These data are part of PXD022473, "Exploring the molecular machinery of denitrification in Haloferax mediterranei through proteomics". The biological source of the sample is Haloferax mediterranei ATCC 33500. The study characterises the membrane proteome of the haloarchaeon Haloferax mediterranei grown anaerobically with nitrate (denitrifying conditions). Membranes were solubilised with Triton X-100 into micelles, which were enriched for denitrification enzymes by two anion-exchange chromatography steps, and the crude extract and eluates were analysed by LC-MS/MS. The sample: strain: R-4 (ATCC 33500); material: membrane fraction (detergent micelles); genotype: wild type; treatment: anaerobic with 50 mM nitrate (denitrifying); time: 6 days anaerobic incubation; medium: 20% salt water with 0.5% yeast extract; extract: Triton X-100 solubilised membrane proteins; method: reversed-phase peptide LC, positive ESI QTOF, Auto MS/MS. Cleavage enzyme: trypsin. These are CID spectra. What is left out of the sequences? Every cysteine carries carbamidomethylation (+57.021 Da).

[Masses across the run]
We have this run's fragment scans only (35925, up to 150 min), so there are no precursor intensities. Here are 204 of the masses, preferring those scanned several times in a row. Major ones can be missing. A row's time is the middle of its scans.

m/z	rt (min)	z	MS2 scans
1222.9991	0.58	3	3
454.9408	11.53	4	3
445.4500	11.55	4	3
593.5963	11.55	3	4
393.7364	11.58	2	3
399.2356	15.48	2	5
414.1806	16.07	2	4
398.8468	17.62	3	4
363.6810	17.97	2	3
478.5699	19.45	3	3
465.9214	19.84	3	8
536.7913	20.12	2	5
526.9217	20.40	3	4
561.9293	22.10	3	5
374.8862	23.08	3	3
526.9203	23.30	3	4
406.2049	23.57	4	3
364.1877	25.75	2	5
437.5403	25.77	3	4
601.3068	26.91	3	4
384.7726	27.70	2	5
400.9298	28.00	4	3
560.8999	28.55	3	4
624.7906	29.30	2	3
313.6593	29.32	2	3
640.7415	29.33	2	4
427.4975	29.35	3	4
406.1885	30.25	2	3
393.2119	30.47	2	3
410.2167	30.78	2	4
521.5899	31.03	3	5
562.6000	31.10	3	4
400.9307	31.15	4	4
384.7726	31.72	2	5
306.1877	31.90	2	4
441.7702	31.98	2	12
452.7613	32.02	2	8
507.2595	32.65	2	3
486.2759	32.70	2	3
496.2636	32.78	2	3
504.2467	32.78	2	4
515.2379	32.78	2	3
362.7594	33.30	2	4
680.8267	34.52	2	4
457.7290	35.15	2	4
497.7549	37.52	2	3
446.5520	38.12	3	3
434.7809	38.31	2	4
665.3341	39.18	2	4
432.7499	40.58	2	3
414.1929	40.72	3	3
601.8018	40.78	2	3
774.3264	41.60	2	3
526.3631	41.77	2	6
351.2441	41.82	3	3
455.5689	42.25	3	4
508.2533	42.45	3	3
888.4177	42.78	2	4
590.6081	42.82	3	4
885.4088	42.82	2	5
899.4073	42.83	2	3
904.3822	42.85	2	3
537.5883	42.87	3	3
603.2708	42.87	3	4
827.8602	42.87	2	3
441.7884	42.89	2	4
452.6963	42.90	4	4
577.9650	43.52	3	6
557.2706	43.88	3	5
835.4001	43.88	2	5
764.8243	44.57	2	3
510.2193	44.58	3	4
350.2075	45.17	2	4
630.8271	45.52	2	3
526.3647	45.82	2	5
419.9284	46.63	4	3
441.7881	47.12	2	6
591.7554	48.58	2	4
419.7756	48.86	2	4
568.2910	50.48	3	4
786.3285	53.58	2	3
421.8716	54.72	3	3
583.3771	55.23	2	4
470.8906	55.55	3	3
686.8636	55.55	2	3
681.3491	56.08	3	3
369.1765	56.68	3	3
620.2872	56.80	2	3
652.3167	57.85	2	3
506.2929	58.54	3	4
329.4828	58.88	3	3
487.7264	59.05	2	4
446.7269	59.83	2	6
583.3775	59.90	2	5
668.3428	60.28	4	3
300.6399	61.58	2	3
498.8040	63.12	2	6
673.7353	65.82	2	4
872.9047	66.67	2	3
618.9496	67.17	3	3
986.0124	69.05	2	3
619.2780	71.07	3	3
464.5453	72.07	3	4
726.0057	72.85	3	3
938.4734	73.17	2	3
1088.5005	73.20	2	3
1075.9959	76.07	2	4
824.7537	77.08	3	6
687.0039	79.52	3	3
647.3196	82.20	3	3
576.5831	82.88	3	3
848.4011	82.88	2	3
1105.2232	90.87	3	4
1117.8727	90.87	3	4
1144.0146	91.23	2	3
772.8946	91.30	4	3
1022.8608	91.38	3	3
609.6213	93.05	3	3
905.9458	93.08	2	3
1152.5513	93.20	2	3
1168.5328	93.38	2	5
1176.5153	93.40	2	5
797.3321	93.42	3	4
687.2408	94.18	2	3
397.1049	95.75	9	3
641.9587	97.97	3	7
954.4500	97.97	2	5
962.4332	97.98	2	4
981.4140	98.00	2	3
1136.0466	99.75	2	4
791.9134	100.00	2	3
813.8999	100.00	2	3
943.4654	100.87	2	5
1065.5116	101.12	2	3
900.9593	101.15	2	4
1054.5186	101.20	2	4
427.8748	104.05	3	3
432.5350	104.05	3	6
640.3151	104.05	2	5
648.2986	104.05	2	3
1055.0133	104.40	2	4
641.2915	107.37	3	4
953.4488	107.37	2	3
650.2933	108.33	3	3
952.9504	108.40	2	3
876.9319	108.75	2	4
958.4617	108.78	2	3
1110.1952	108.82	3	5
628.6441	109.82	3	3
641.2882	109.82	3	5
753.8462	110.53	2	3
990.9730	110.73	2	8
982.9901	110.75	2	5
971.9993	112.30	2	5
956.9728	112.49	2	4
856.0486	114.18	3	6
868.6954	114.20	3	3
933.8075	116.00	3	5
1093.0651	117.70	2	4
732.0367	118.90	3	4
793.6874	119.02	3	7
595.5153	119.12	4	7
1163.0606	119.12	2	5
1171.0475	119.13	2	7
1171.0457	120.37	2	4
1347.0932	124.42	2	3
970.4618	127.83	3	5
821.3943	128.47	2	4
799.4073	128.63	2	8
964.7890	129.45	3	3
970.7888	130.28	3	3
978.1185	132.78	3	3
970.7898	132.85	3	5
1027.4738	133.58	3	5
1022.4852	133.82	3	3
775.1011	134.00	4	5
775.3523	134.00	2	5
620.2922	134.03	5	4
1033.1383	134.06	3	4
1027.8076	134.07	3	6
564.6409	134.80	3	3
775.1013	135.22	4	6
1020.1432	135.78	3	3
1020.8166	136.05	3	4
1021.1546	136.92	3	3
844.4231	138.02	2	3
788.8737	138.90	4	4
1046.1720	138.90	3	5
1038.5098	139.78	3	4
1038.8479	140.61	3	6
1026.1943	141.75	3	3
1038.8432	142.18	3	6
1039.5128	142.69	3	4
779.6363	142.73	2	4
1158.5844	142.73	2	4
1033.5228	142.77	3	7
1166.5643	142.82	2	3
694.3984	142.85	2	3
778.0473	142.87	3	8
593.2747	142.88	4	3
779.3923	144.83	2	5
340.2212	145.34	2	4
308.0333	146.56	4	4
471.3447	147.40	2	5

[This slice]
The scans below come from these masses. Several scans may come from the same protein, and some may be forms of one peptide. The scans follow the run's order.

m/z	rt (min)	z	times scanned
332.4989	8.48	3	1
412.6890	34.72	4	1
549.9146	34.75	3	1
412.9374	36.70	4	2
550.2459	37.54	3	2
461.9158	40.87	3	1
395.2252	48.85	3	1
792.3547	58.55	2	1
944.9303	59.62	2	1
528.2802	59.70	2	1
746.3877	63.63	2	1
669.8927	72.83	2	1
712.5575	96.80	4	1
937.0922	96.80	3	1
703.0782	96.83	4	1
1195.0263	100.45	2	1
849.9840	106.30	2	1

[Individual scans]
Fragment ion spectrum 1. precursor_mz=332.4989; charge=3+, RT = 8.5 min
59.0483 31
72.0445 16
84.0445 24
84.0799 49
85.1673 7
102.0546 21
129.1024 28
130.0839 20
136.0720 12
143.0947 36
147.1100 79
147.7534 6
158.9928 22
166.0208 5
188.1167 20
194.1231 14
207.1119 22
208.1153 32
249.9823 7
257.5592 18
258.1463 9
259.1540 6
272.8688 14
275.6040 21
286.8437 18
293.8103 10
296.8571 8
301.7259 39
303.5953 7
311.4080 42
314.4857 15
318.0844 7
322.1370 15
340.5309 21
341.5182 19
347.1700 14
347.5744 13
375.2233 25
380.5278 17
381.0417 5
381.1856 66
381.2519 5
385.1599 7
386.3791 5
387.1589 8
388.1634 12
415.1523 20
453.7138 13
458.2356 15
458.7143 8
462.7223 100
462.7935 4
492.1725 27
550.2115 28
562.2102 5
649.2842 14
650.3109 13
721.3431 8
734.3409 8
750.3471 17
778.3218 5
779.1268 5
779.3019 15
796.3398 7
Candidates:
1. AYRDDVEK: 85%
From: Sulfurtransferase (C439_10270, M0J1Z1)
Fragment ions:
59.0483 31 n/a
72.0445 16 n/a
84.0445 24 Imm-E-H2O
84.0799 49 Imm-K-NH3
85.1673 7 n/a
102.0546 21 Imm-E
129.1024 28 y1-H2O
130.0839 20 y1-NH3
136.0720 12 n/a
143.0947 36 n/a
147.1100 79 y1
147.7534 6 n/a
158.9928 22 n/a
166.0208 5 n/a
188.1167 20 y3^2
194.1231 14 n/a
207.1119 22 a2
208.1153 32 n/a
249.9823 7 n/a
257.5592 18 n/a
258.1463 9 y2-H2O
259.1540 6 n/a
272.8688 14 n/a
275.6040 21 n/a
286.8437 18 n/a
293.8103 10 n/a
296.8571 8 n/a
301.7259 39 n/a
303.5953 7 n/a
311.4080 42 n/a
314.4857 15 n/a
318.0844 7 n/a
322.1370 15 n/a
340.5309 21 n/a
341.5182 19 n/a
347.1700 14 n/a
347.5744 13 n/a
375.2233 25 y3
380.5278 17 n/a
381.0417 5 n/a
381.1856 66 y6^2
381.2519 5 n/a
385.1599 7 n/a
386.3791 5 n/a
387.1589 8 internal RDD
388.1634 12 n/a
415.1523 20 n/a
453.7138 13 y7-H2O^2
458.2356 15 n/a
458.7143 8 n/a
462.7223 100 y7^2
462.7935 4 n/a
492.1725 27 n/a
550.2115 28 n/a
562.2102 5 n/a
649.2842 14 n/a
650.3109 13 n/a
721.3431 8 n/a
734.3409 8 n/a
750.3471 17 n/a
778.3218 5 n/a
779.1268 5 n/a
779.3019 15 n/a
796.3398 7 n/a

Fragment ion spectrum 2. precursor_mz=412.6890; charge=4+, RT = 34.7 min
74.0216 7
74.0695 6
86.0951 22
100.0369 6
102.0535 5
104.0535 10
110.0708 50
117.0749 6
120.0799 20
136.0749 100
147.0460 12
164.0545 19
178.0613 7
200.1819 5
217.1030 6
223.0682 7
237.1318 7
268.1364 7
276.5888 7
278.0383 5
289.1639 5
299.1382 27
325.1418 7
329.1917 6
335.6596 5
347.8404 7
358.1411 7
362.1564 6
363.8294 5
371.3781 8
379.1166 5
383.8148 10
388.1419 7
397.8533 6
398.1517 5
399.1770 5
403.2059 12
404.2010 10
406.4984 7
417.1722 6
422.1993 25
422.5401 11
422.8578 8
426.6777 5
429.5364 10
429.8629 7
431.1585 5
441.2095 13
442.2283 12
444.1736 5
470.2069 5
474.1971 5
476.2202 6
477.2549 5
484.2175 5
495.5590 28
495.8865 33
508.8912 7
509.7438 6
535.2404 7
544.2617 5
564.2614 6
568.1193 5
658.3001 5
Candidates:
1. YYGHEDVHLMNGGR: 98%
From: Sulfurtransferase (C439_10270, M0J1Z1)
Fragment ions:
74.0216 7 n/a
74.0695 6 n/a
86.0951 22 Imm-L/I
100.0369 6 n/a
102.0535 5 Imm-E
104.0535 10 Imm-M
110.0708 50 Imm-H
117.0749 6 n/a
120.0799 20 n/a
136.0749 100 Imm-Y
147.0460 12 n/a
164.0545 19 n/a
178.0613 7 n/a
200.1819 5 n/a
217.1030 6 n/a
223.0682 7 n/a
237.1318 7 n/a
268.1364 7 n/a
276.5888 7 n/a
278.0383 5 n/a
289.1639 5 y3
299.1382 27 a2
325.1418 7 n/a
329.1917 6 n/a
335.6596 5 n/a
347.8404 7 n/a
358.1411 7 n/a
362.1564 6 n/a
363.8294 5 n/a
371.3781 8 n/a
379.1166 5 n/a
383.8148 10 n/a
388.1419 7 n/a
397.8533 6 n/a
398.1517 5 n/a
399.1770 5 n/a
403.2059 12 y4
404.2010 10 n/a
406.4984 7 n/a
417.1722 6 n/a
422.1993 25 y11^3
422.5401 11 n/a
422.8578 8 n/a
426.6777 5 n/a
429.5364 10 n/a
429.8629 7 n/a
431.1585 5 n/a
441.2095 13 y12^3
442.2283 12 y8^2
444.1736 5 n/a
470.2069 5 n/a
474.1971 5 n/a
476.2202 6 n/a
477.2549 5 n/a
484.2175 5 n/a
495.5590 28 y13^3
495.8865 33 n/a
508.8912 7 n/a
509.7438 6 n/a
535.2404 7 n/a
544.2617 5 n/a
564.2614 6 y10^2
568.1193 5 n/a
658.3001 5 n/a

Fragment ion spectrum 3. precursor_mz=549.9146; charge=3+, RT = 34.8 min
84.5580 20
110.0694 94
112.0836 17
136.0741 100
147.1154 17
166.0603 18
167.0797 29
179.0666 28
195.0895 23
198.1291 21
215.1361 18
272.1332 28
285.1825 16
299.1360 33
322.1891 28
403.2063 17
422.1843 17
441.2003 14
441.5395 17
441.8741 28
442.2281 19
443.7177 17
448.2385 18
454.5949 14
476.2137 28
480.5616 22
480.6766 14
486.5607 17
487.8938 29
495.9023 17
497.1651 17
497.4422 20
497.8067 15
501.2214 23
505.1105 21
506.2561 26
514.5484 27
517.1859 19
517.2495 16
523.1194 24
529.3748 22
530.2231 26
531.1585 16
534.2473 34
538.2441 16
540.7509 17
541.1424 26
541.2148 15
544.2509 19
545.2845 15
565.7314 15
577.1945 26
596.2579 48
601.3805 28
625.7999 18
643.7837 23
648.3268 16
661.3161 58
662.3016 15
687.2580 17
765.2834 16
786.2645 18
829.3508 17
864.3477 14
Candidates:
1. YYGHEDVHLMNGGR: 90%
From: Sulfurtransferase (C439_10270, M0J1Z1)
Fragment ions:
84.5580 20 n/a
110.0694 94 Imm-H
112.0836 17 n/a
136.0741 100 Imm-Y
147.1154 17 n/a
166.0603 18 n/a
167.0797 29 n/a
179.0666 28 n/a
195.0895 23 n/a
198.1291 21 n/a
215.1361 18 n/a
272.1332 28 y3-NH3
285.1825 16 n/a
299.1360 33 a2
322.1891 28 n/a
403.2063 17 y4
422.1843 17 n/a
441.2003 14 n/a
441.5395 17 n/a
441.8741 28 n/a
442.2281 19 y8^2
443.7177 17 n/a
448.2385 18 n/a
454.5949 14 n/a
476.2137 28 n/a
480.5616 22 n/a
480.6766 14 n/a
486.5607 17 n/a
487.8938 29 n/a
495.9023 17 n/a
497.1651 17 n/a
497.4422 20 n/a
497.8067 15 n/a
501.2214 23 n/a
505.1105 21 n/a
506.2561 26 n/a
514.5484 27 n/a
517.1859 19 n/a
517.2495 16 n/a
523.1194 24 n/a
529.3748 22 n/a
530.2231 26 n/a
531.1585 16 n/a
534.2473 34 y5
538.2441 16 n/a
540.7509 17 n/a
541.1424 26 n/a
541.2148 15 n/a
544.2509 19 precursor-NH3^3
545.2845 15 n/a
565.7314 15 n/a
577.1945 26 n/a
596.2579 48 n/a
601.3805 28 n/a
625.7999 18 n/a
643.7837 23 n/a
648.3268 16 n/a
661.3161 58 y12^2
662.3016 15 n/a
687.2580 17 n/a
765.2834 16 b6
786.2645 18 n/a
829.3508 17 n/a
864.3477 14 b7

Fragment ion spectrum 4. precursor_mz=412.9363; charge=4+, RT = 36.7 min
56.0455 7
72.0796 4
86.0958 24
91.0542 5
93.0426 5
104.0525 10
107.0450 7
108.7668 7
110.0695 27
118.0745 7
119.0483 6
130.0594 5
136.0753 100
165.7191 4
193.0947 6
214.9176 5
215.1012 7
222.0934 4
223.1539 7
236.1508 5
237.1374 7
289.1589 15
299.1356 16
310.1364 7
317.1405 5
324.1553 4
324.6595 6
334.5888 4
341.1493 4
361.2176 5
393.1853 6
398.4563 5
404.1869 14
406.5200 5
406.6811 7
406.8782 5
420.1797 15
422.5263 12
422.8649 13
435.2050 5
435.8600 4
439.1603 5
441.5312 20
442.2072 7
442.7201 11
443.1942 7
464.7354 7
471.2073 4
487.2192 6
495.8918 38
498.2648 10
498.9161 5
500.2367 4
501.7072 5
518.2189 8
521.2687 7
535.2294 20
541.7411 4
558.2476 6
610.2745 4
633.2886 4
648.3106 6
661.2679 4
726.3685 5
Compared with scan 2, the neutral mass is about 0.99 Da heavier. Shared peaks include scan 2's y3. Shifted by that mass, divided by the ion's charge: scan 2's y4 to 404.19, y8^2 to 442.72, y11^3 to 422.53, y12^3 to 441.53, y13^3 to 495.89.
Candidates:
1. YYGHEDVHLMN[Deamidated]GGR: 99%
From: Sulfurtransferase (C439_10270, M0J1Z1)
Fragment ions:
56.0455 7 n/a
72.0796 4 Imm-V
86.0958 24 Imm-L/I
91.0542 5 n/a
93.0426 5 n/a
104.0525 10 Imm-M
107.0450 7 n/a
108.7668 7 n/a
110.0695 27 Imm-H
118.0745 7 n/a
119.0483 6 n/a
130.0594 5 n/a
136.0753 100 Imm-Y
165.7191 4 n/a
193.0947 6 n/a
214.9176 5 n/a
215.1012 7 internal DV
222.0934 4 n/a
223.1539 7 n/a
236.1508 5 n/a
237.1374 7 n/a
289.1589 15 y3
299.1356 16 a2
310.1364 7 n/a
317.1405 5 n/a
324.1553 4 n/a
324.6595 6 y6^2
334.5888 4 n/a
341.1493 4 n/a
361.2176 5 n/a
393.1853 6 y7^2
398.4563 5 n/a
404.1869 14 y4
406.5200 5 n/a
406.6811 7 n/a
406.8782 5 n/a
420.1797 15 n/a
422.5263 12 y11^3
422.8649 13 y11^3+i
435.2050 5 n/a
435.8600 4 n/a
439.1603 5 n/a
441.5312 20 y12^3
442.2072 7 n/a
442.7201 11 y8^2
443.1942 7 n/a
464.7354 7 n/a
471.2073 4 n/a
487.2192 6 n/a
495.8918 38 y13^3
498.2648 10 n/a
498.9161 5 n/a
500.2367 4 y9^2
501.7072 5 n/a
518.2189 8 n/a
521.2687 7 n/a
535.2294 20 y5
541.7411 4 n/a
558.2476 6 n/a
610.2745 4 n/a
633.2886 4 y11^2
648.3106 6 y6
661.2679 4 n/a
726.3685 5 n/a

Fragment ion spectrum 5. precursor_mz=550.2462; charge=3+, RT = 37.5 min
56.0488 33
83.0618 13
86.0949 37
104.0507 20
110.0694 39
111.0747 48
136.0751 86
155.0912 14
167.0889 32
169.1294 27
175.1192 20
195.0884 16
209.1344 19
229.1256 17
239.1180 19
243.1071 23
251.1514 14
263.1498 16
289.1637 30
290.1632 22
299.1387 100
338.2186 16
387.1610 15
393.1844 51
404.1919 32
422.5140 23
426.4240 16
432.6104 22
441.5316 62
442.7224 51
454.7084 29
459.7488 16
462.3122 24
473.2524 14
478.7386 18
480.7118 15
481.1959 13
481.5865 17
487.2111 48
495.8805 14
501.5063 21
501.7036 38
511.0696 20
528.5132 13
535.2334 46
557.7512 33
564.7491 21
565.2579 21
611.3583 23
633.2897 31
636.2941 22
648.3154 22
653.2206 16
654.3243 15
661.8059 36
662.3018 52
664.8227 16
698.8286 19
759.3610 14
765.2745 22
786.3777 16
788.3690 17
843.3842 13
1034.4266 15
Same neutral mass as scan 4, in a different charge state. The peaks in common include that scan's y3, y4, y5, y6, y7^2, y8^2 and y11^2.
Candidates:
1. YYGHEDVHLMN[Deamidated]GGR: 98%
From: Sulfurtransferase (C439_10270, M0J1Z1)
Fragment ions:
56.0488 33 n/a
83.0618 13 n/a
86.0949 37 Imm-L/I
104.0507 20 Imm-M
110.0694 39 Imm-H
111.0747 48 n/a
136.0751 86 Imm-Y
155.0912 14 n/a
167.0889 32 n/a
169.1294 27 n/a
175.1192 20 y1
195.0884 16 internal GH
209.1344 19 n/a
229.1256 17 n/a
239.1180 19 n/a
243.1071 23 n/a
251.1514 14 internal HL
263.1498 16 n/a
289.1637 30 y3
290.1632 22 n/a
299.1387 100 a2
338.2186 16 n/a
387.1610 15 y4-NH3
393.1844 51 y7^2
404.1919 32 y4
422.5140 23 n/a
426.4240 16 n/a
432.6104 22 n/a
441.5316 62 n/a
442.7224 51 y8^2
454.7084 29 n/a
459.7488 16 n/a
462.3122 24 n/a
473.2524 14 n/a
478.7386 18 n/a
480.7118 15 n/a
481.1959 13 n/a
481.5865 17 n/a
487.2111 48 n/a
495.8805 14 n/a
501.5063 21 n/a
501.7036 38 n/a
511.0696 20 n/a
528.5132 13 n/a
535.2334 46 y5
557.7512 33 b9^2
564.7491 21 y10^2
565.2579 21 n/a
611.3583 23 n/a
633.2897 31 y11^2
636.2941 22 n/a
648.3154 22 y6
653.2206 16 n/a
654.3243 15 n/a
661.8059 36 y12^2
662.3018 52 y12^2+i
664.8227 16 n/a
698.8286 19 n/a
759.3610 14 n/a
765.2745 22 b6
786.3777 16 n/a
788.3690 17 n/a
843.3842 13 n/a
1034.4266 15 n/a

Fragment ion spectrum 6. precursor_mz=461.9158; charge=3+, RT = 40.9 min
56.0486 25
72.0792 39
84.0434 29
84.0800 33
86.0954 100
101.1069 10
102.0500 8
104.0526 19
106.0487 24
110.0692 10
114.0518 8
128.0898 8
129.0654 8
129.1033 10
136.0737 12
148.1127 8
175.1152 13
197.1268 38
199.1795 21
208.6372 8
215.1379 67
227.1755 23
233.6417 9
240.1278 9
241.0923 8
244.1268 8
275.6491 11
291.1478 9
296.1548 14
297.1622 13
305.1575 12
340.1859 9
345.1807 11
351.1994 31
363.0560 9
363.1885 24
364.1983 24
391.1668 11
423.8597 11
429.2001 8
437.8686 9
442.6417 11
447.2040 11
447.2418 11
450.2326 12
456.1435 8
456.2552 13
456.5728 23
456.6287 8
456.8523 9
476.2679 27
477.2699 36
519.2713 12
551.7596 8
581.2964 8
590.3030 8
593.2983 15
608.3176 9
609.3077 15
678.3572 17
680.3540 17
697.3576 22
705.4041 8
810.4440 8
Candidates:
1. KAFLEVDDYKR: 90%
From: Phosphoesterase (hflC, I3R2N0)
Fragment ions:
56.0486 25 n/a
72.0792 39 Imm-V
84.0434 29 Imm-E-H2O
84.0800 33 Imm-K-NH3
86.0954 100 Imm-L/I
101.1069 10 a1
102.0500 8 n/a
104.0526 19 n/a
106.0487 24 n/a
110.0692 10 n/a
114.0518 8 n/a
128.0898 8 n/a
129.0654 8 n/a
129.1033 10 n/a
136.0737 12 Imm-Y
148.1127 8 n/a
175.1152 13 n/a
197.1268 38 n/a
199.1795 21 n/a
208.6372 8 n/a
215.1379 67 n/a
227.1755 23 n/a
233.6417 9 y3^2
240.1278 9 n/a
241.0923 8 n/a
244.1268 8 n/a
275.6491 11 n/a
291.1478 9 n/a
296.1548 14 n/a
297.1622 13 n/a
305.1575 12 n/a
340.1859 9 n/a
345.1807 11 n/a
351.1994 31 n/a
363.0560 9 n/a
363.1885 24 n/a
364.1983 24 n/a
391.1668 11 n/a
423.8597 11 n/a
429.2001 8 n/a
437.8686 9 n/a
442.6417 11 n/a
447.2040 11 n/a
447.2418 11 n/a
450.2326 12 n/a
456.1435 8 n/a
456.2552 13 n/a
456.5728 23 n/a
456.6287 8 n/a
456.8523 9 n/a
476.2679 27 n/a
477.2699 36 n/a
519.2713 12 y8^2
551.7596 8 n/a
581.2964 8 y4
590.3030 8 n/a
593.2983 15 n/a
608.3176 9 n/a
609.3077 15 n/a
678.3572 17 n/a
680.3540 17 n/a
697.3576 22 n/a
705.4041 8 n/a
810.4440 8 n/a

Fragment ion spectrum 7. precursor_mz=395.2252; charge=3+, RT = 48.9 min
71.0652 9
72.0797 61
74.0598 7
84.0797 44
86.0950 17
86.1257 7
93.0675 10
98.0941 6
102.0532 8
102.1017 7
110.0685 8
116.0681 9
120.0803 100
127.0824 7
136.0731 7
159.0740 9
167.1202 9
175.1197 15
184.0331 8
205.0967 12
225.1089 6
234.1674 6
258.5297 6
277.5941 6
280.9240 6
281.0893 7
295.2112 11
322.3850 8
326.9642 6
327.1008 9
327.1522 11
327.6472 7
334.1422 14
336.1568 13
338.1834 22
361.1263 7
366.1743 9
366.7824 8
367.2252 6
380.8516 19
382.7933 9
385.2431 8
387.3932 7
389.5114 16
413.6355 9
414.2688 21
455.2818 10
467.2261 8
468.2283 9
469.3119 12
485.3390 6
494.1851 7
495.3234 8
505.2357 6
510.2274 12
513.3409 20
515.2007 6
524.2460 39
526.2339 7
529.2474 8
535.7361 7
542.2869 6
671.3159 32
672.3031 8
Candidates:
1. KALTVFGEYR: 90%
From: Phosphoesterase (hflC, I3R2N0)
Fragment ions:
71.0652 9 n/a
72.0797 61 Imm-V
74.0598 7 Imm-T
84.0797 44 Imm-K-NH3
86.0950 17 Imm-L/I
86.1257 7 n/a
93.0675 10 n/a
98.0941 6 n/a
102.0532 8 n/a
102.1017 7 n/a
110.0685 8 n/a
116.0681 9 n/a
120.0803 100 Imm-F
127.0824 7 n/a
136.0731 7 n/a
159.0740 9 n/a
167.1202 9 n/a
175.1197 15 y1
184.0331 8 n/a
205.0967 12 internal FG
225.1089 6 y3-H2O^2
234.1674 6 n/a
258.5297 6 n/a
277.5941 6 n/a
280.9240 6 n/a
281.0893 7 n/a
295.2112 11 b3-H2O
322.3850 8 n/a
326.9642 6 n/a
327.1008 9 n/a
327.1522 11 y5-H2O^2
327.6472 7 y5-NH3^2
334.1422 14 internal FGE
336.1568 13 n/a
338.1834 22 y2
361.1263 7 n/a
366.1743 9 n/a
366.7824 8 n/a
367.2252 6 n/a
380.8516 19 n/a
382.7933 9 n/a
385.2431 8 internal ALTV
387.3932 7 n/a
389.5114 16 n/a
413.6355 9 n/a
414.2688 21 b4
455.2818 10 n/a
467.2261 8 y3
468.2283 9 n/a
469.3119 12 n/a
485.3390 6 n/a
494.1851 7 n/a
495.3234 8 n/a
505.2357 6 n/a
510.2274 12 n/a
513.3409 20 b5
515.2007 6 n/a
524.2460 39 y4
526.2339 7 n/a
529.2474 8 n/a
535.7361 7 n/a
542.2869 6 n/a
671.3159 32 y5
672.3031 8 n/a

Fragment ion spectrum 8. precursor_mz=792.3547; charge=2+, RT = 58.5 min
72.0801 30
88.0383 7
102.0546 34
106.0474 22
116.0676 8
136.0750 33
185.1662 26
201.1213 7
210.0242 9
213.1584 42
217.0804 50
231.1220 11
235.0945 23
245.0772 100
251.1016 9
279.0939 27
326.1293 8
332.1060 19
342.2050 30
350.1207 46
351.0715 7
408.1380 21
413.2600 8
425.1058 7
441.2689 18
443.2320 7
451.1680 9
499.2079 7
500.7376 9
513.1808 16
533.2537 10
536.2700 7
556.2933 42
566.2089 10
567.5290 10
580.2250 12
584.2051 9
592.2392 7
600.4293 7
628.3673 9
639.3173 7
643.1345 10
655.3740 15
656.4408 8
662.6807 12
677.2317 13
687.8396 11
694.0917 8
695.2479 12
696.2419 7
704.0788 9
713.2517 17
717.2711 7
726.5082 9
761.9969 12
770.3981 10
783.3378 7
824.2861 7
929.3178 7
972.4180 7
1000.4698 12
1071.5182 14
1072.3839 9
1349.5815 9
Candidates:
1. LVEVDVDTEAYDES: 99%
From: Sulfurtransferase (C439_10270, M0J1Z1)
Fragment ions:
72.0801 30 Imm-V
88.0383 7 y1-H2O
102.0546 34 Imm-E
106.0474 22 n/a
116.0676 8 n/a
136.0750 33 Imm-Y
185.1662 26 a2
201.1213 7 n/a
210.0242 9 n/a
213.1584 42 b2
217.0804 50 y2-H2O
231.1220 11 n/a
235.0945 23 y2
245.0772 100 internal DE
251.1016 9 n/a
279.0939 27 n/a
326.1293 8 n/a
332.1060 19 y3-H2O
342.2050 30 b3
350.1207 46 y3
351.0715 7 n/a
408.1380 21 internal YDE
413.2600 8 n/a
425.1058 7 n/a
441.2689 18 b4
443.2320 7 n/a
451.1680 9 n/a
499.2079 7 n/a
500.7376 9 n/a
513.1808 16 y4
533.2537 10 n/a
536.2700 7 n/a
556.2933 42 b5
566.2089 10 y5-H2O
567.5290 10 n/a
580.2250 12 n/a
584.2051 9 n/a
592.2392 7 n/a
600.4293 7 n/a
628.3673 9 n/a
639.3173 7 n/a
643.1345 10 n/a
655.3740 15 b6
656.4408 8 n/a
662.6807 12 n/a
677.2317 13 n/a
687.8396 11 n/a
694.0917 8 n/a
695.2479 12 y6-H2O
696.2419 7 n/a
704.0788 9 n/a
713.2517 17 y6
717.2711 7 n/a
726.5082 9 n/a
761.9969 12 n/a
770.3981 10 b7
783.3378 7 precursor-H2O^2
824.2861 7 n/a
929.3178 7 n/a
972.4180 7 n/a
1000.4698 12 b9
1071.5182 14 b10
1072.3839 9 n/a
1349.5815 9 n/a

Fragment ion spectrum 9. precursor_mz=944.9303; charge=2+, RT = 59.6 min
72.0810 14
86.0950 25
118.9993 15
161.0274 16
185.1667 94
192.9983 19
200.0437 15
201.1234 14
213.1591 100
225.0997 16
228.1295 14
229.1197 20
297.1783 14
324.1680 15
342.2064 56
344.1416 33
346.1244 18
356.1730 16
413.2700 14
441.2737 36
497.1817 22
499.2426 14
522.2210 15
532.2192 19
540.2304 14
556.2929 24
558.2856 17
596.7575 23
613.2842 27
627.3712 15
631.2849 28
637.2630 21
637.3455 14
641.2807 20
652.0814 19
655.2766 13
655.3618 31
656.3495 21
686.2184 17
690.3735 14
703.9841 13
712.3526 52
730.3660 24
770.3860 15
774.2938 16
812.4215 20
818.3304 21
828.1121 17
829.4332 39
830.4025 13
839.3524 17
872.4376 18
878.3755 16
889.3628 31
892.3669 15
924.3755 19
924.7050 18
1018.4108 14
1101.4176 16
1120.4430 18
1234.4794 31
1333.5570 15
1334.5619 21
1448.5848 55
Compared with scan 8, the neutral mass is about 305.15 Da heavier. Shared peaks include scan 8's b2, b3, b4, b5, b6 and b7. Shifted by that mass: scan 8's y3 to 655.28 (y6 here), y4 to 818.33 (y7 here), y6 to 1018.41 (y9 here).
Candidates:
1. LVEVDVDTEAYDESHAP: 99%
From: Sulfurtransferase (C439_10270, M0J1Z1)
Fragment ions:
72.0810 14 Imm-V
86.0950 25 Imm-L/I
118.9993 15 n/a
161.0274 16 n/a
185.1667 94 a2
192.9983 19 n/a
200.0437 15 n/a
201.1234 14 internal VE-CO
213.1591 100 b2
225.0997 16 internal SH
228.1295 14 n/a
229.1197 20 internal VE
297.1783 14 n/a
324.1680 15 y3
342.2064 56 b3
344.1416 33 n/a
346.1244 18 internal DTE
356.1730 16 n/a
413.2700 14 n/a
441.2737 36 b4
497.1817 22 n/a
499.2426 14 n/a
522.2210 15 y5-H2O
532.2192 19 n/a
540.2304 14 n/a
556.2929 24 b5
558.2856 17 n/a
596.7575 23 n/a
613.2842 27 n/a
627.3712 15 a6
631.2849 28 n/a
637.2630 21 y6-H2O
637.3455 14 b6-H2O
641.2807 20 n/a
652.0814 19 n/a
655.2766 13 y6
655.3618 31 b6
656.3495 21 n/a
686.2184 17 n/a
690.3735 14 n/a
703.9841 13 n/a
712.3526 52 n/a
730.3660 24 n/a
770.3860 15 b7
774.2938 16 n/a
812.4215 20 n/a
818.3304 21 y7
828.1121 17 n/a
829.4332 39 n/a
830.4025 13 n/a
839.3524 17 n/a
872.4376 18 n/a
878.3755 16 b16-H2O^2
889.3628 31 y8
892.3669 15 n/a
924.3755 19 n/a
924.7050 18 n/a
1018.4108 14 y9
1101.4176 16 n/a
1120.4430 18 n/a
1234.4794 31 y11
1333.5570 15 y12
1334.5619 21 y12+i
1448.5848 55 y13

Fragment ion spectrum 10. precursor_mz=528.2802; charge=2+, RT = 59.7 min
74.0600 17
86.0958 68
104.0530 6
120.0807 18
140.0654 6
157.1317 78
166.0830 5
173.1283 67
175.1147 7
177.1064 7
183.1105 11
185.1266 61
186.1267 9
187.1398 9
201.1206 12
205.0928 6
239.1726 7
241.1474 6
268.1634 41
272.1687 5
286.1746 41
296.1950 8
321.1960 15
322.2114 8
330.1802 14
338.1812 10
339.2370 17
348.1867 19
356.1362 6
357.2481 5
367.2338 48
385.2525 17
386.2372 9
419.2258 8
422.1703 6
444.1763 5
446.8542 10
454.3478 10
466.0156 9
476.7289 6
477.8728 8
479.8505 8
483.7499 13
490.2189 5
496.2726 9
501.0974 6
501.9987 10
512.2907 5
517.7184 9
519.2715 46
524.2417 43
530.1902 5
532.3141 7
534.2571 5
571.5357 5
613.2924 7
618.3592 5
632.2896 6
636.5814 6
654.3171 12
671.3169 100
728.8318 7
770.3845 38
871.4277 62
Against scan 7, this peptide measures about 128.11 Da lighter. Recurring here: that scan's y2, y4 and y5.
Candidates:
1. ALTVFGEYR: 99%
From: Phosphoesterase (hflC, I3R2N0)
Fragment ions:
74.0600 17 Imm-T
86.0958 68 Imm-L/I
104.0530 6 n/a
120.0807 18 Imm-F
140.0654 6 n/a
157.1317 78 a2
166.0830 5 n/a
173.1283 67 internal TV-CO
175.1147 7 n/a
177.1064 7 n/a
183.1105 11 internal TV-H2O
185.1266 61 b2
186.1267 9 n/a
187.1398 9 n/a
201.1206 12 internal TV
205.0928 6 n/a
239.1726 7 n/a
241.1474 6 n/a
268.1634 41 b3-H2O
272.1687 5 n/a
286.1746 41 b3
296.1950 8 n/a
321.1960 15 n/a
322.2114 8 n/a
330.1802 14 n/a
338.1812 10 y2
339.2370 17 n/a
348.1867 19 n/a
356.1362 6 n/a
357.2481 5 n/a
367.2338 48 b4-H2O
385.2525 17 n/a
386.2372 9 n/a
419.2258 8 n/a
422.1703 6 n/a
444.1763 5 n/a
446.8542 10 n/a
454.3478 10 n/a
466.0156 9 n/a
476.7289 6 n/a
477.8728 8 n/a
479.8505 8 n/a
483.7499 13 y8-H2O^2
490.2189 5 n/a
496.2726 9 n/a
501.0974 6 n/a
501.9987 10 n/a
512.2907 5 n/a
517.7184 9 n/a
519.2715 46 precursor-H2O^2
524.2417 43 y4
530.1902 5 n/a
532.3141 7 b5
534.2571 5 n/a
571.5357 5 n/a
613.2924 7 n/a
618.3592 5 n/a
632.2896 6 n/a
636.5814 6 n/a
654.3171 12 n/a
671.3169 100 y5
728.8318 7 n/a
770.3845 38 y6
871.4277 62 y7

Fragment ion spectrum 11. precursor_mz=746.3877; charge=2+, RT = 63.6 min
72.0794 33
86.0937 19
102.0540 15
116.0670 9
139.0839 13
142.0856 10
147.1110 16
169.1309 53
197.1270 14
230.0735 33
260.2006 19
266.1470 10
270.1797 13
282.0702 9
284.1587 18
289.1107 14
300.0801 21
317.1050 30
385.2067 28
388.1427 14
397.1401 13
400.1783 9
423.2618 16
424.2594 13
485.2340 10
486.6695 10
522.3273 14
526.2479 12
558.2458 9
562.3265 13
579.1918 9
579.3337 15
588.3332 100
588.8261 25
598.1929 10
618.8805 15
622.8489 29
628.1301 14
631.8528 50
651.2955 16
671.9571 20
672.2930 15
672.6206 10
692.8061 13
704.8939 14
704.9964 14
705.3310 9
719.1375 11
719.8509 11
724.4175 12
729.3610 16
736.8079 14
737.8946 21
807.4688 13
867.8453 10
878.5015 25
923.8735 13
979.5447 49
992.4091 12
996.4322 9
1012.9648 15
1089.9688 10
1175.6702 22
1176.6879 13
Candidates:
1. DNSPVTADAVVYIK: 99%
From: Phosphoesterase (hflC, I3R2N0)
Fragment ions:
72.0794 33 Imm-V
86.0937 19 Imm-L/I
102.0540 15 n/a
116.0670 9 n/a
139.0839 13 n/a
142.0856 10 n/a
147.1110 16 y1
169.1309 53 n/a
197.1270 14 internal PV
230.0735 33 b2
260.2006 19 y2
266.1470 10 n/a
270.1797 13 internal AVV
282.0702 9 n/a
284.1587 18 internal SPV
289.1107 14 a3
300.0801 21 b3-NH3
317.1050 30 b3
385.2067 28 internal SPVT
388.1427 14 n/a
397.1401 13 b4-NH3
400.1783 9 n/a
423.2618 16 y3
424.2594 13 n/a
485.2340 10 n/a
486.6695 10 n/a
522.3273 14 y4
526.2479 12 n/a
558.2458 9 n/a
562.3265 13 n/a
579.1918 9 n/a
579.3337 15 y11-H2O^2
588.3332 100 y11^2
588.8261 25 n/a
598.1929 10 n/a
618.8805 15 n/a
622.8489 29 y12-H2O^2
628.1301 14 n/a
631.8528 50 y12^2
651.2955 16 n/a
671.9571 20 n/a
672.2930 15 n/a
672.6206 10 n/a
692.8061 13 n/a
704.8939 14 n/a
704.9964 14 n/a
705.3310 9 n/a
719.1375 11 n/a
719.8509 11 n/a
724.4175 12 n/a
729.3610 16 n/a
736.8079 14 n/a
737.8946 21 n/a
807.4688 13 y7
867.8453 10 n/a
878.5015 25 y8
923.8735 13 n/a
979.5447 49 y9
992.4091 12 n/a
996.4322 9 n/a
1012.9648 15 n/a
1089.9688 10 n/a
1175.6702 22 y11
1176.6879 13 n/a

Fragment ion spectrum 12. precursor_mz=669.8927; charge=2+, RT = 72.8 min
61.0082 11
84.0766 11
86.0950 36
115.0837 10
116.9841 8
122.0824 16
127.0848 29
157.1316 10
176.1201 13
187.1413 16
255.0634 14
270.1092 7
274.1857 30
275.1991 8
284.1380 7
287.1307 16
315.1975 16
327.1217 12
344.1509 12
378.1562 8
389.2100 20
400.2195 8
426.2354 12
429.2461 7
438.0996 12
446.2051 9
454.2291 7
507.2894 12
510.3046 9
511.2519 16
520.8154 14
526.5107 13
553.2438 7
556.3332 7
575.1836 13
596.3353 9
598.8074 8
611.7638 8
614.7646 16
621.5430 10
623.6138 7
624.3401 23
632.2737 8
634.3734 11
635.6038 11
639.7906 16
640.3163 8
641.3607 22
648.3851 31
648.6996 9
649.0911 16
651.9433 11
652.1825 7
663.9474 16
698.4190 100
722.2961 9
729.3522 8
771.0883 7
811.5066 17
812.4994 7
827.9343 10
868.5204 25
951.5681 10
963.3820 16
Candidates:
1. AIDK[Carbamyl]GLPLVDVR: 55%
2. [Carbamyl]-AIDKGLPLVDVR: 30%
From: Sulfurtransferase (C439_10270, M0J1Z1)
Fragment ions (top candidate):
61.0082 11 n/a
84.0766 11 n/a
86.0950 36 Imm-L/I
115.0837 10 n/a
116.9841 8 n/a
122.0824 16 n/a
127.0848 29 n/a
157.1316 10 a2
176.1201 13 n/a
187.1413 16 n/a
255.0634 14 n/a
270.1092 7 n/a
274.1857 30 y2
275.1991 8 n/a
284.1380 7 n/a
287.1307 16 n/a
315.1975 16 n/a
327.1217 12 n/a
344.1509 12 n/a
378.1562 8 n/a
389.2100 20 y3
400.2195 8 internal IDK[Carbamyl]
426.2354 12 n/a
429.2461 7 n/a
438.0996 12 n/a
446.2051 9 n/a
454.2291 7 b4-NH3
507.2894 12 n/a
510.3046 9 n/a
511.2519 16 b5-NH3
520.8154 14 n/a
526.5107 13 n/a
553.2438 7 n/a
556.3332 7 n/a
575.1836 13 n/a
596.3353 9 n/a
598.8074 8 n/a
611.7638 8 n/a
614.7646 16 n/a
621.5430 10 n/a
623.6138 7 n/a
624.3401 23 b6-NH3
632.2737 8 n/a
634.3734 11 y11^2
635.6038 11 n/a
639.7906 16 n/a
640.3163 8 n/a
641.3607 22 b6
648.3851 31 n/a
648.6996 9 n/a
649.0911 16 n/a
651.9433 11 n/a
652.1825 7 n/a
663.9474 16 n/a
698.4190 100 y6
722.2961 9 n/a
729.3522 8 n/a
771.0883 7 n/a
811.5066 17 y7
812.4994 7 n/a
827.9343 10 n/a
868.5204 25 y8
951.5681 10 n/a
963.3820 16 n/a

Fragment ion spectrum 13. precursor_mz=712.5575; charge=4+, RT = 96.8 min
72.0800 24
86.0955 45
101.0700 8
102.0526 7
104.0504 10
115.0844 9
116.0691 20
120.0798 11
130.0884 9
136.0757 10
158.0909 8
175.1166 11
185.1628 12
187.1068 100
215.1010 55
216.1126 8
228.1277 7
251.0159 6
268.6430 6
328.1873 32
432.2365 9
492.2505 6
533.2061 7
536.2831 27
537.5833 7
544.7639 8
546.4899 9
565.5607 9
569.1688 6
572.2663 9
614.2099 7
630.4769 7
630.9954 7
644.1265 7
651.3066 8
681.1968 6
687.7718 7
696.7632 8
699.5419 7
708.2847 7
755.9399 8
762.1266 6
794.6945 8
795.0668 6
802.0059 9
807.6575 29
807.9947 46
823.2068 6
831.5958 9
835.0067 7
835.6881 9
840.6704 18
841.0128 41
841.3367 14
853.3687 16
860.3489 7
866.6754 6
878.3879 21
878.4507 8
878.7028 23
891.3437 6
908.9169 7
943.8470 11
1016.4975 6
Candidates:
1. DVLVSADWVESHLDDFQSDDPTYR and a calcium ion in place of two protons (+37.947 Da), position not fixed by the fragments: 40%
From: Sulfurtransferase (C439_10270, M0J1Z1), if the peptide is right
Fragment ions:
72.0800 24 Imm-V
86.0955 45 Imm-L/I
101.0700 8 Imm-Q
102.0526 7 n/a
104.0504 10 n/a
115.0844 9 n/a
116.0691 20 n/a
120.0798 11 Imm-F
130.0884 9 n/a
136.0757 10 Imm-Y
158.0909 8 y1-NH3
175.1166 11 y1
185.1628 12 n/a
187.1068 100 a2
215.1010 55 b2
216.1126 8 n/a
228.1277 7 n/a
251.0159 6 n/a
268.6430 6 y4^2
328.1873 32 b3
432.2365 9 n/a
492.2505 6 n/a
533.2061 7 n/a
536.2831 27 y4
537.5833 7 n/a
544.7639 8 n/a
546.4899 9 n/a
565.5607 9 n/a
569.1688 6 n/a
572.2663 9 n/a
614.2099 7 n/a
630.4769 7 n/a
630.9954 7 n/a
644.1265 7 n/a
651.3066 8 y5
681.1968 6 n/a
687.7718 7 n/a
696.7632 8 n/a
699.5419 7 n/a
708.2847 7 n/a
755.9399 8 n/a
762.1266 6 n/a
794.6945 8 n/a
795.0668 6 n/a
802.0059 9 n/a
807.6575 29 y20^3
807.9947 46 y20^3+i
823.2068 6 n/a
831.5958 9 n/a
835.0067 7 n/a
835.6881 9 n/a
840.6704 18 y21^3
841.0128 41 n/a
841.3367 14 n/a
853.3687 16 y7
860.3489 7 b15^2
866.6754 6 n/a
878.3879 21 y22^3
878.4507 8 n/a
878.7028 23 n/a
891.3437 6 n/a
908.9169 7 n/a
943.8470 11 n/a
1016.4975 6 n/a

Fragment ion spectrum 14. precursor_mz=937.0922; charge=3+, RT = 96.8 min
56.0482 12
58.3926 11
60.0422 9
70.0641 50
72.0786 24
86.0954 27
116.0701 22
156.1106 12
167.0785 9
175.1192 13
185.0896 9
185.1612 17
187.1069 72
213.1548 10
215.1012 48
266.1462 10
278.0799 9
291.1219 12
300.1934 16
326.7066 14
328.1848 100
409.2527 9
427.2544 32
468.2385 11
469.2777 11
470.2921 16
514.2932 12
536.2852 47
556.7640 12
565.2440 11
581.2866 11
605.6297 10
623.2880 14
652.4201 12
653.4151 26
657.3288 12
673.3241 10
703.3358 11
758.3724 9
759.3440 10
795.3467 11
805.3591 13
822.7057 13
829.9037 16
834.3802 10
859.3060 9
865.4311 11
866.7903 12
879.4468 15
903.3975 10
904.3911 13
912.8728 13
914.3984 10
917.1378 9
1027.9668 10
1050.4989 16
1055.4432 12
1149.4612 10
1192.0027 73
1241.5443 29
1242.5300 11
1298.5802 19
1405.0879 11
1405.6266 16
Candidates:
1. DVLVSADWVESHLDDFQSDDPTYR: 90%
From: Sulfurtransferase (C439_10270, M0J1Z1)
Fragment ions:
56.0482 12 n/a
58.3926 11 n/a
60.0422 9 n/a
70.0641 50 Imm-P
72.0786 24 Imm-V
86.0954 27 Imm-L/I
116.0701 22 n/a
156.1106 12 n/a
167.0785 9 n/a
175.1192 13 y1
185.0896 9 n/a
185.1612 17 n/a
187.1069 72 a2
213.1548 10 n/a
215.1012 48 b2
266.1462 10 n/a
278.0799 9 n/a
291.1219 12 n/a
300.1934 16 a3
326.7066 14 n/a
328.1848 100 b3
409.2527 9 b4-H2O
427.2544 32 b4
468.2385 11 n/a
469.2777 11 n/a
470.2921 16 n/a
514.2932 12 b5
536.2852 47 y4
556.7640 12 n/a
565.2440 11 n/a
581.2866 11 n/a
605.6297 10 n/a
623.2880 14 n/a
652.4201 12 n/a
653.4151 26 n/a
657.3288 12 n/a
673.3241 10 n/a
703.3358 11 n/a
758.3724 9 n/a
759.3440 10 n/a
795.3467 11 n/a
805.3591 13 n/a
822.7057 13 n/a
829.9037 16 n/a
834.3802 10 n/a
859.3060 9 n/a
865.4311 11 n/a
866.7903 12 n/a
879.4468 15 n/a
903.3975 10 n/a
904.3911 13 y15-NH3^2
912.8728 13 y15^2
914.3984 10 n/a
917.1378 9 n/a
1027.9668 10 n/a
1050.4989 16 n/a
1055.4432 12 y17^2
1149.4612 10 n/a
1192.0027 73 y20^2
1241.5443 29 y21^2
1242.5300 11 n/a
1298.5802 19 n/a
1405.0879 11 n/a
1405.6266 16 n/a

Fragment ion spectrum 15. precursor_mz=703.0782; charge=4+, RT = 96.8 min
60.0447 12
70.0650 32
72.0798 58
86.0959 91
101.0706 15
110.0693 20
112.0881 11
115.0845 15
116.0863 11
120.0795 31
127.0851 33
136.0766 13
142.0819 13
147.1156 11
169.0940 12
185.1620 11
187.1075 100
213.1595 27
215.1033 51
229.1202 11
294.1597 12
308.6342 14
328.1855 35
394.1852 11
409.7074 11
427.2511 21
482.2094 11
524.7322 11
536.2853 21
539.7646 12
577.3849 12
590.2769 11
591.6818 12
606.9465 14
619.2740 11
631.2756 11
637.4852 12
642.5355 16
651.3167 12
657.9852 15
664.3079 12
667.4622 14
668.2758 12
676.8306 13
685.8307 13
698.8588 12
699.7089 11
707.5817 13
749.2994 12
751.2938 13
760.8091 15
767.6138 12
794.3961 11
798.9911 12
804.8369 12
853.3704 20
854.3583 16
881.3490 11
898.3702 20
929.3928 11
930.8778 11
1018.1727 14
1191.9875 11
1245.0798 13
The same neutral mass as scan 14, at another charge and at about the same time. The peaks in common include scan 14's b2, b3, b4, y4 and y20^2.
Candidates:
1. DVLVSADWVESHLDDFQSDDPTYR: 90%
From: Sulfurtransferase (C439_10270, M0J1Z1)
Fragment ions:
60.0447 12 Imm-S
70.0650 32 Imm-P
72.0798 58 Imm-V
86.0959 91 Imm-L/I
101.0706 15 Imm-Q
110.0693 20 Imm-H
112.0881 11 Imm-R-NH3
115.0845 15 n/a
116.0863 11 n/a
120.0795 31 Imm-F
127.0851 33 n/a
136.0766 13 Imm-Y
142.0819 13 n/a
147.1156 11 n/a
169.0940 12 n/a
185.1620 11 n/a
187.1075 100 a2
213.1595 27 internal VL
215.1033 51 b2
229.1202 11 internal VE
294.1597 12 n/a
308.6342 14 n/a
328.1855 35 b3
394.1852 11 n/a
409.7074 11 n/a
427.2511 21 b4
482.2094 11 y8-H2O^2
524.7322 11 n/a
536.2853 21 y4
539.7646 12 n/a
577.3849 12 n/a
590.2769 11 n/a
591.6818 12 n/a
606.9465 14 n/a
619.2740 11 n/a
631.2756 11 n/a
637.4852 12 n/a
642.5355 16 n/a
651.3167 12 y5
657.9852 15 n/a
664.3079 12 n/a
667.4622 14 n/a
668.2758 12 n/a
676.8306 13 n/a
685.8307 13 n/a
698.8588 12 n/a
699.7089 11 n/a
707.5817 13 n/a
749.2994 12 y6-NH3
751.2938 13 n/a
760.8091 15 n/a
767.6138 12 n/a
794.3961 11 n/a
798.9911 12 n/a
804.8369 12 y13^2
853.3704 20 y7
854.3583 16 n/a
881.3490 11 n/a
898.3702 20 n/a
929.3928 11 n/a
930.8778 11 n/a
1018.1727 14 n/a
1191.9875 11 y20^2
1245.0798 13 n/a

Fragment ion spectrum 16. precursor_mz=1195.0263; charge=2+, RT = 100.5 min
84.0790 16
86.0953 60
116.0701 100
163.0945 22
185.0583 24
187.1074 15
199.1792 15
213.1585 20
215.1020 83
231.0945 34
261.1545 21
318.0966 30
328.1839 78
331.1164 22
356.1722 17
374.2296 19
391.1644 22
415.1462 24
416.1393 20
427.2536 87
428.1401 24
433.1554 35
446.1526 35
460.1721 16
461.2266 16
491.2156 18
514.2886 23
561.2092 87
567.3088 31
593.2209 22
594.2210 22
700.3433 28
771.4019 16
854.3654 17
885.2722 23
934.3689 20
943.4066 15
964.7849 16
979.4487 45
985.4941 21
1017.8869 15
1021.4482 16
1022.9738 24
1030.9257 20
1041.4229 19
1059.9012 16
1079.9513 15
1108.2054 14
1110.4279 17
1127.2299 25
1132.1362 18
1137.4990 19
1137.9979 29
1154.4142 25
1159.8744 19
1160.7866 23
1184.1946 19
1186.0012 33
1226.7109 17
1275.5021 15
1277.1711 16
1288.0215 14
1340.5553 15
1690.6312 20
Against scan 14, the neutral mass is about 420.22 Da lighter. Recurring here: scan 14's b2, b3, b4 and b5. Moved by the same mass: that scan's y4 to 116.07 (y1 here).
Candidates:
1. DVLVSADWVESHLDDFQSDDP: 99%
From: Sulfurtransferase (C439_10270, M0J1Z1)
Fragment ions:
84.0790 16 n/a
86.0953 60 Imm-L/I
116.0701 100 y1
163.0945 22 n/a
185.0583 24 n/a
187.1074 15 a2
199.1792 15 n/a
213.1585 20 internal VL
215.1020 83 b2
231.0945 34 y2
261.1545 21 n/a
318.0966 30 n/a
328.1839 78 b3
331.1164 22 n/a
356.1722 17 n/a
374.2296 19 n/a
391.1644 22 n/a
415.1462 24 y4-H2O
416.1393 20 n/a
427.2536 87 b4
428.1401 24 n/a
433.1554 35 y4
446.1526 35 internal QSDD
460.1721 16 n/a
461.2266 16 n/a
491.2156 18 n/a
514.2886 23 b5
561.2092 87 y5
567.3088 31 b6-H2O
593.2209 22 n/a
594.2210 22 n/a
700.3433 28 b7
771.4019 16 n/a
854.3654 17 n/a
885.2722 23 n/a
934.3689 20 n/a
943.4066 15 n/a
964.7849 16 n/a
979.4487 45 n/a
985.4941 21 b9
1017.8869 15 n/a
1021.4482 16 n/a
1022.9738 24 n/a
1030.9257 20 n/a
1041.4229 19 n/a
1059.9012 16 n/a
1079.9513 15 n/a
1108.2054 14 n/a
1110.4279 17 n/a
1127.2299 25 n/a
1132.1362 18 n/a
1137.4990 19 b20^2
1137.9979 29 b20^2+i
1154.4142 25 n/a
1159.8744 19 n/a
1160.7866 23 n/a
1184.1946 19 n/a
1186.0012 33 precursor-H2O^2
1226.7109 17 n/a
1275.5021 15 y11
1277.1711 16 n/a
1288.0215 14 n/a
1340.5553 15 n/a
1690.6312 20 n/a

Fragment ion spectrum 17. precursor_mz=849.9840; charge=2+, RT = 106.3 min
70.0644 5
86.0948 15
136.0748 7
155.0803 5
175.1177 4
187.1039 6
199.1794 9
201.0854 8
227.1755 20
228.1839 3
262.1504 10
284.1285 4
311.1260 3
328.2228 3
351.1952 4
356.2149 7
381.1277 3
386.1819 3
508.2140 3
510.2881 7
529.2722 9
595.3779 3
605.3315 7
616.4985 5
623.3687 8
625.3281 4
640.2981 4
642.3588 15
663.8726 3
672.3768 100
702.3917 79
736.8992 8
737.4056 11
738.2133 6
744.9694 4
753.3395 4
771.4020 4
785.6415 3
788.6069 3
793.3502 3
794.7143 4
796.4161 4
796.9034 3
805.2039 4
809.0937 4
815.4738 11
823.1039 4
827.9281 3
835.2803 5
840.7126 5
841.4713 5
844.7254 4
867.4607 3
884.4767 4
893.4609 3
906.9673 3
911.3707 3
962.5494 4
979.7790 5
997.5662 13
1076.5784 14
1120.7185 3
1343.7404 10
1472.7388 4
Candidates:
1. LLEPGINFIPPFVSR: 99%
From: Phosphoesterase (hflC, I3R2N0)
Fragment ions:
70.0644 5 Imm-P
86.0948 15 Imm-L/I
136.0748 7 n/a
155.0803 5 internal PG
175.1177 4 y1
187.1039 6 n/a
199.1794 9 a2
201.0854 8 n/a
227.1755 20 b2
228.1839 3 n/a
262.1504 10 y2
284.1285 4 n/a
311.1260 3 n/a
328.2228 3 a3
351.1952 4 n/a
356.2149 7 b3
381.1277 3 n/a
386.1819 3 n/a
508.2140 3 n/a
510.2881 7 b5
529.2722 9 internal PGINF
595.3779 3 a6
605.3315 7 y5
616.4985 5 n/a
623.3687 8 b6
625.3281 4 n/a
640.2981 4 n/a
642.3588 15 internal PGINFI
663.8726 3 y12-NH3^2
672.3768 100 y12^2
702.3917 79 y6
736.8992 8 y13^2
737.4056 11 b7
738.2133 6 n/a
744.9694 4 n/a
753.3395 4 n/a
771.4020 4 n/a
785.6415 3 n/a
788.6069 3 n/a
793.3502 3 n/a
794.7143 4 n/a
796.4161 4 n/a
796.9034 3 n/a
805.2039 4 n/a
809.0937 4 n/a
815.4738 11 y7
823.1039 4 n/a
827.9281 3 n/a
835.2803 5 n/a
840.7126 5 n/a
841.4713 5 precursor-NH3^2
844.7254 4 n/a
867.4607 3 b8-NH3
884.4767 4 b8
893.4609 3 n/a
906.9673 3 n/a
911.3707 3 n/a
962.5494 4 y8
979.7790 5 n/a
997.5662 13 b9
1076.5784 14 y9
1120.7185 3 n/a
1343.7404 10 y12
1472.7388 4 n/a

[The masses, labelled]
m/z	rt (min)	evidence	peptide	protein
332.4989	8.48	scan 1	AYRDDVEK	Sulfurtransferase (M0J1Z1)
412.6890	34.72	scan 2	YYGHEDVHLMNGGR	Sulfurtransferase (M0J1Z1)
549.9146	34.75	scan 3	YYGHEDVHLMNGGR	Sulfurtransferase (M0J1Z1)
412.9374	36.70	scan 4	YYGHEDVHLMN[Deamidated]GGR	Sulfurtransferase (M0J1Z1)
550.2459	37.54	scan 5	YYGHEDVHLMN[Deamidated]GGR	Sulfurtransferase (M0J1Z1)
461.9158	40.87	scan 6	KAFLEVDDYKR	hflC
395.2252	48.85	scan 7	KALTVFGEYR	hflC
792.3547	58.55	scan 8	LVEVDVDTEAYDES	Sulfurtransferase (M0J1Z1)
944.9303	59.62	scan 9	LVEVDVDTEAYDESHAP	Sulfurtransferase (M0J1Z1)
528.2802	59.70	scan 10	ALTVFGEYR	hflC
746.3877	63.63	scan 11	DNSPVTADAVVYIK	hflC
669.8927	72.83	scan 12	AIDK[Carbamyl]GLPLVDVR (site uncertain)	Sulfurtransferase (M0J1Z1)
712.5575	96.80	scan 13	DVLVSADWVESHLDDFQSDDPTYR and a calcium ion in place of two protons (+37.947 Da), position not fixed by the fragments (only a guess)	Sulfurtransferase (M0J1Z1), if the peptide is right
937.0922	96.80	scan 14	DVLVSADWVESHLDDFQSDDPTYR	Sulfurtransferase (M0J1Z1)
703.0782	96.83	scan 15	DVLVSADWVESHLDDFQSDDPTYR	Sulfurtransferase (M0J1Z1)
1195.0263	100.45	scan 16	DVLVSADWVESHLDDFQSDDP	Sulfurtransferase (M0J1Z1)
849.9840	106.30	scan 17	LLEPGINFIPPFVSR	hflC

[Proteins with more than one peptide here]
- Scans 1, 2, 3, 4, 5, 8, 9, 12, 14, 15 and 16: 7 peptides of Sulfurtransferase (C439_10270, M0J1Z1). These scans cover residues 19-59, 119-132 and 165-184 of its 296 residues. Scan 13 may belong here too.
- Scans 6, 7, 10, 11 and 17: 5 peptides of Phosphoesterase (hflC, I3R2N0). These scans cover residues 42-51, 53-67, 89-102 and 108-118 of its 426 residues.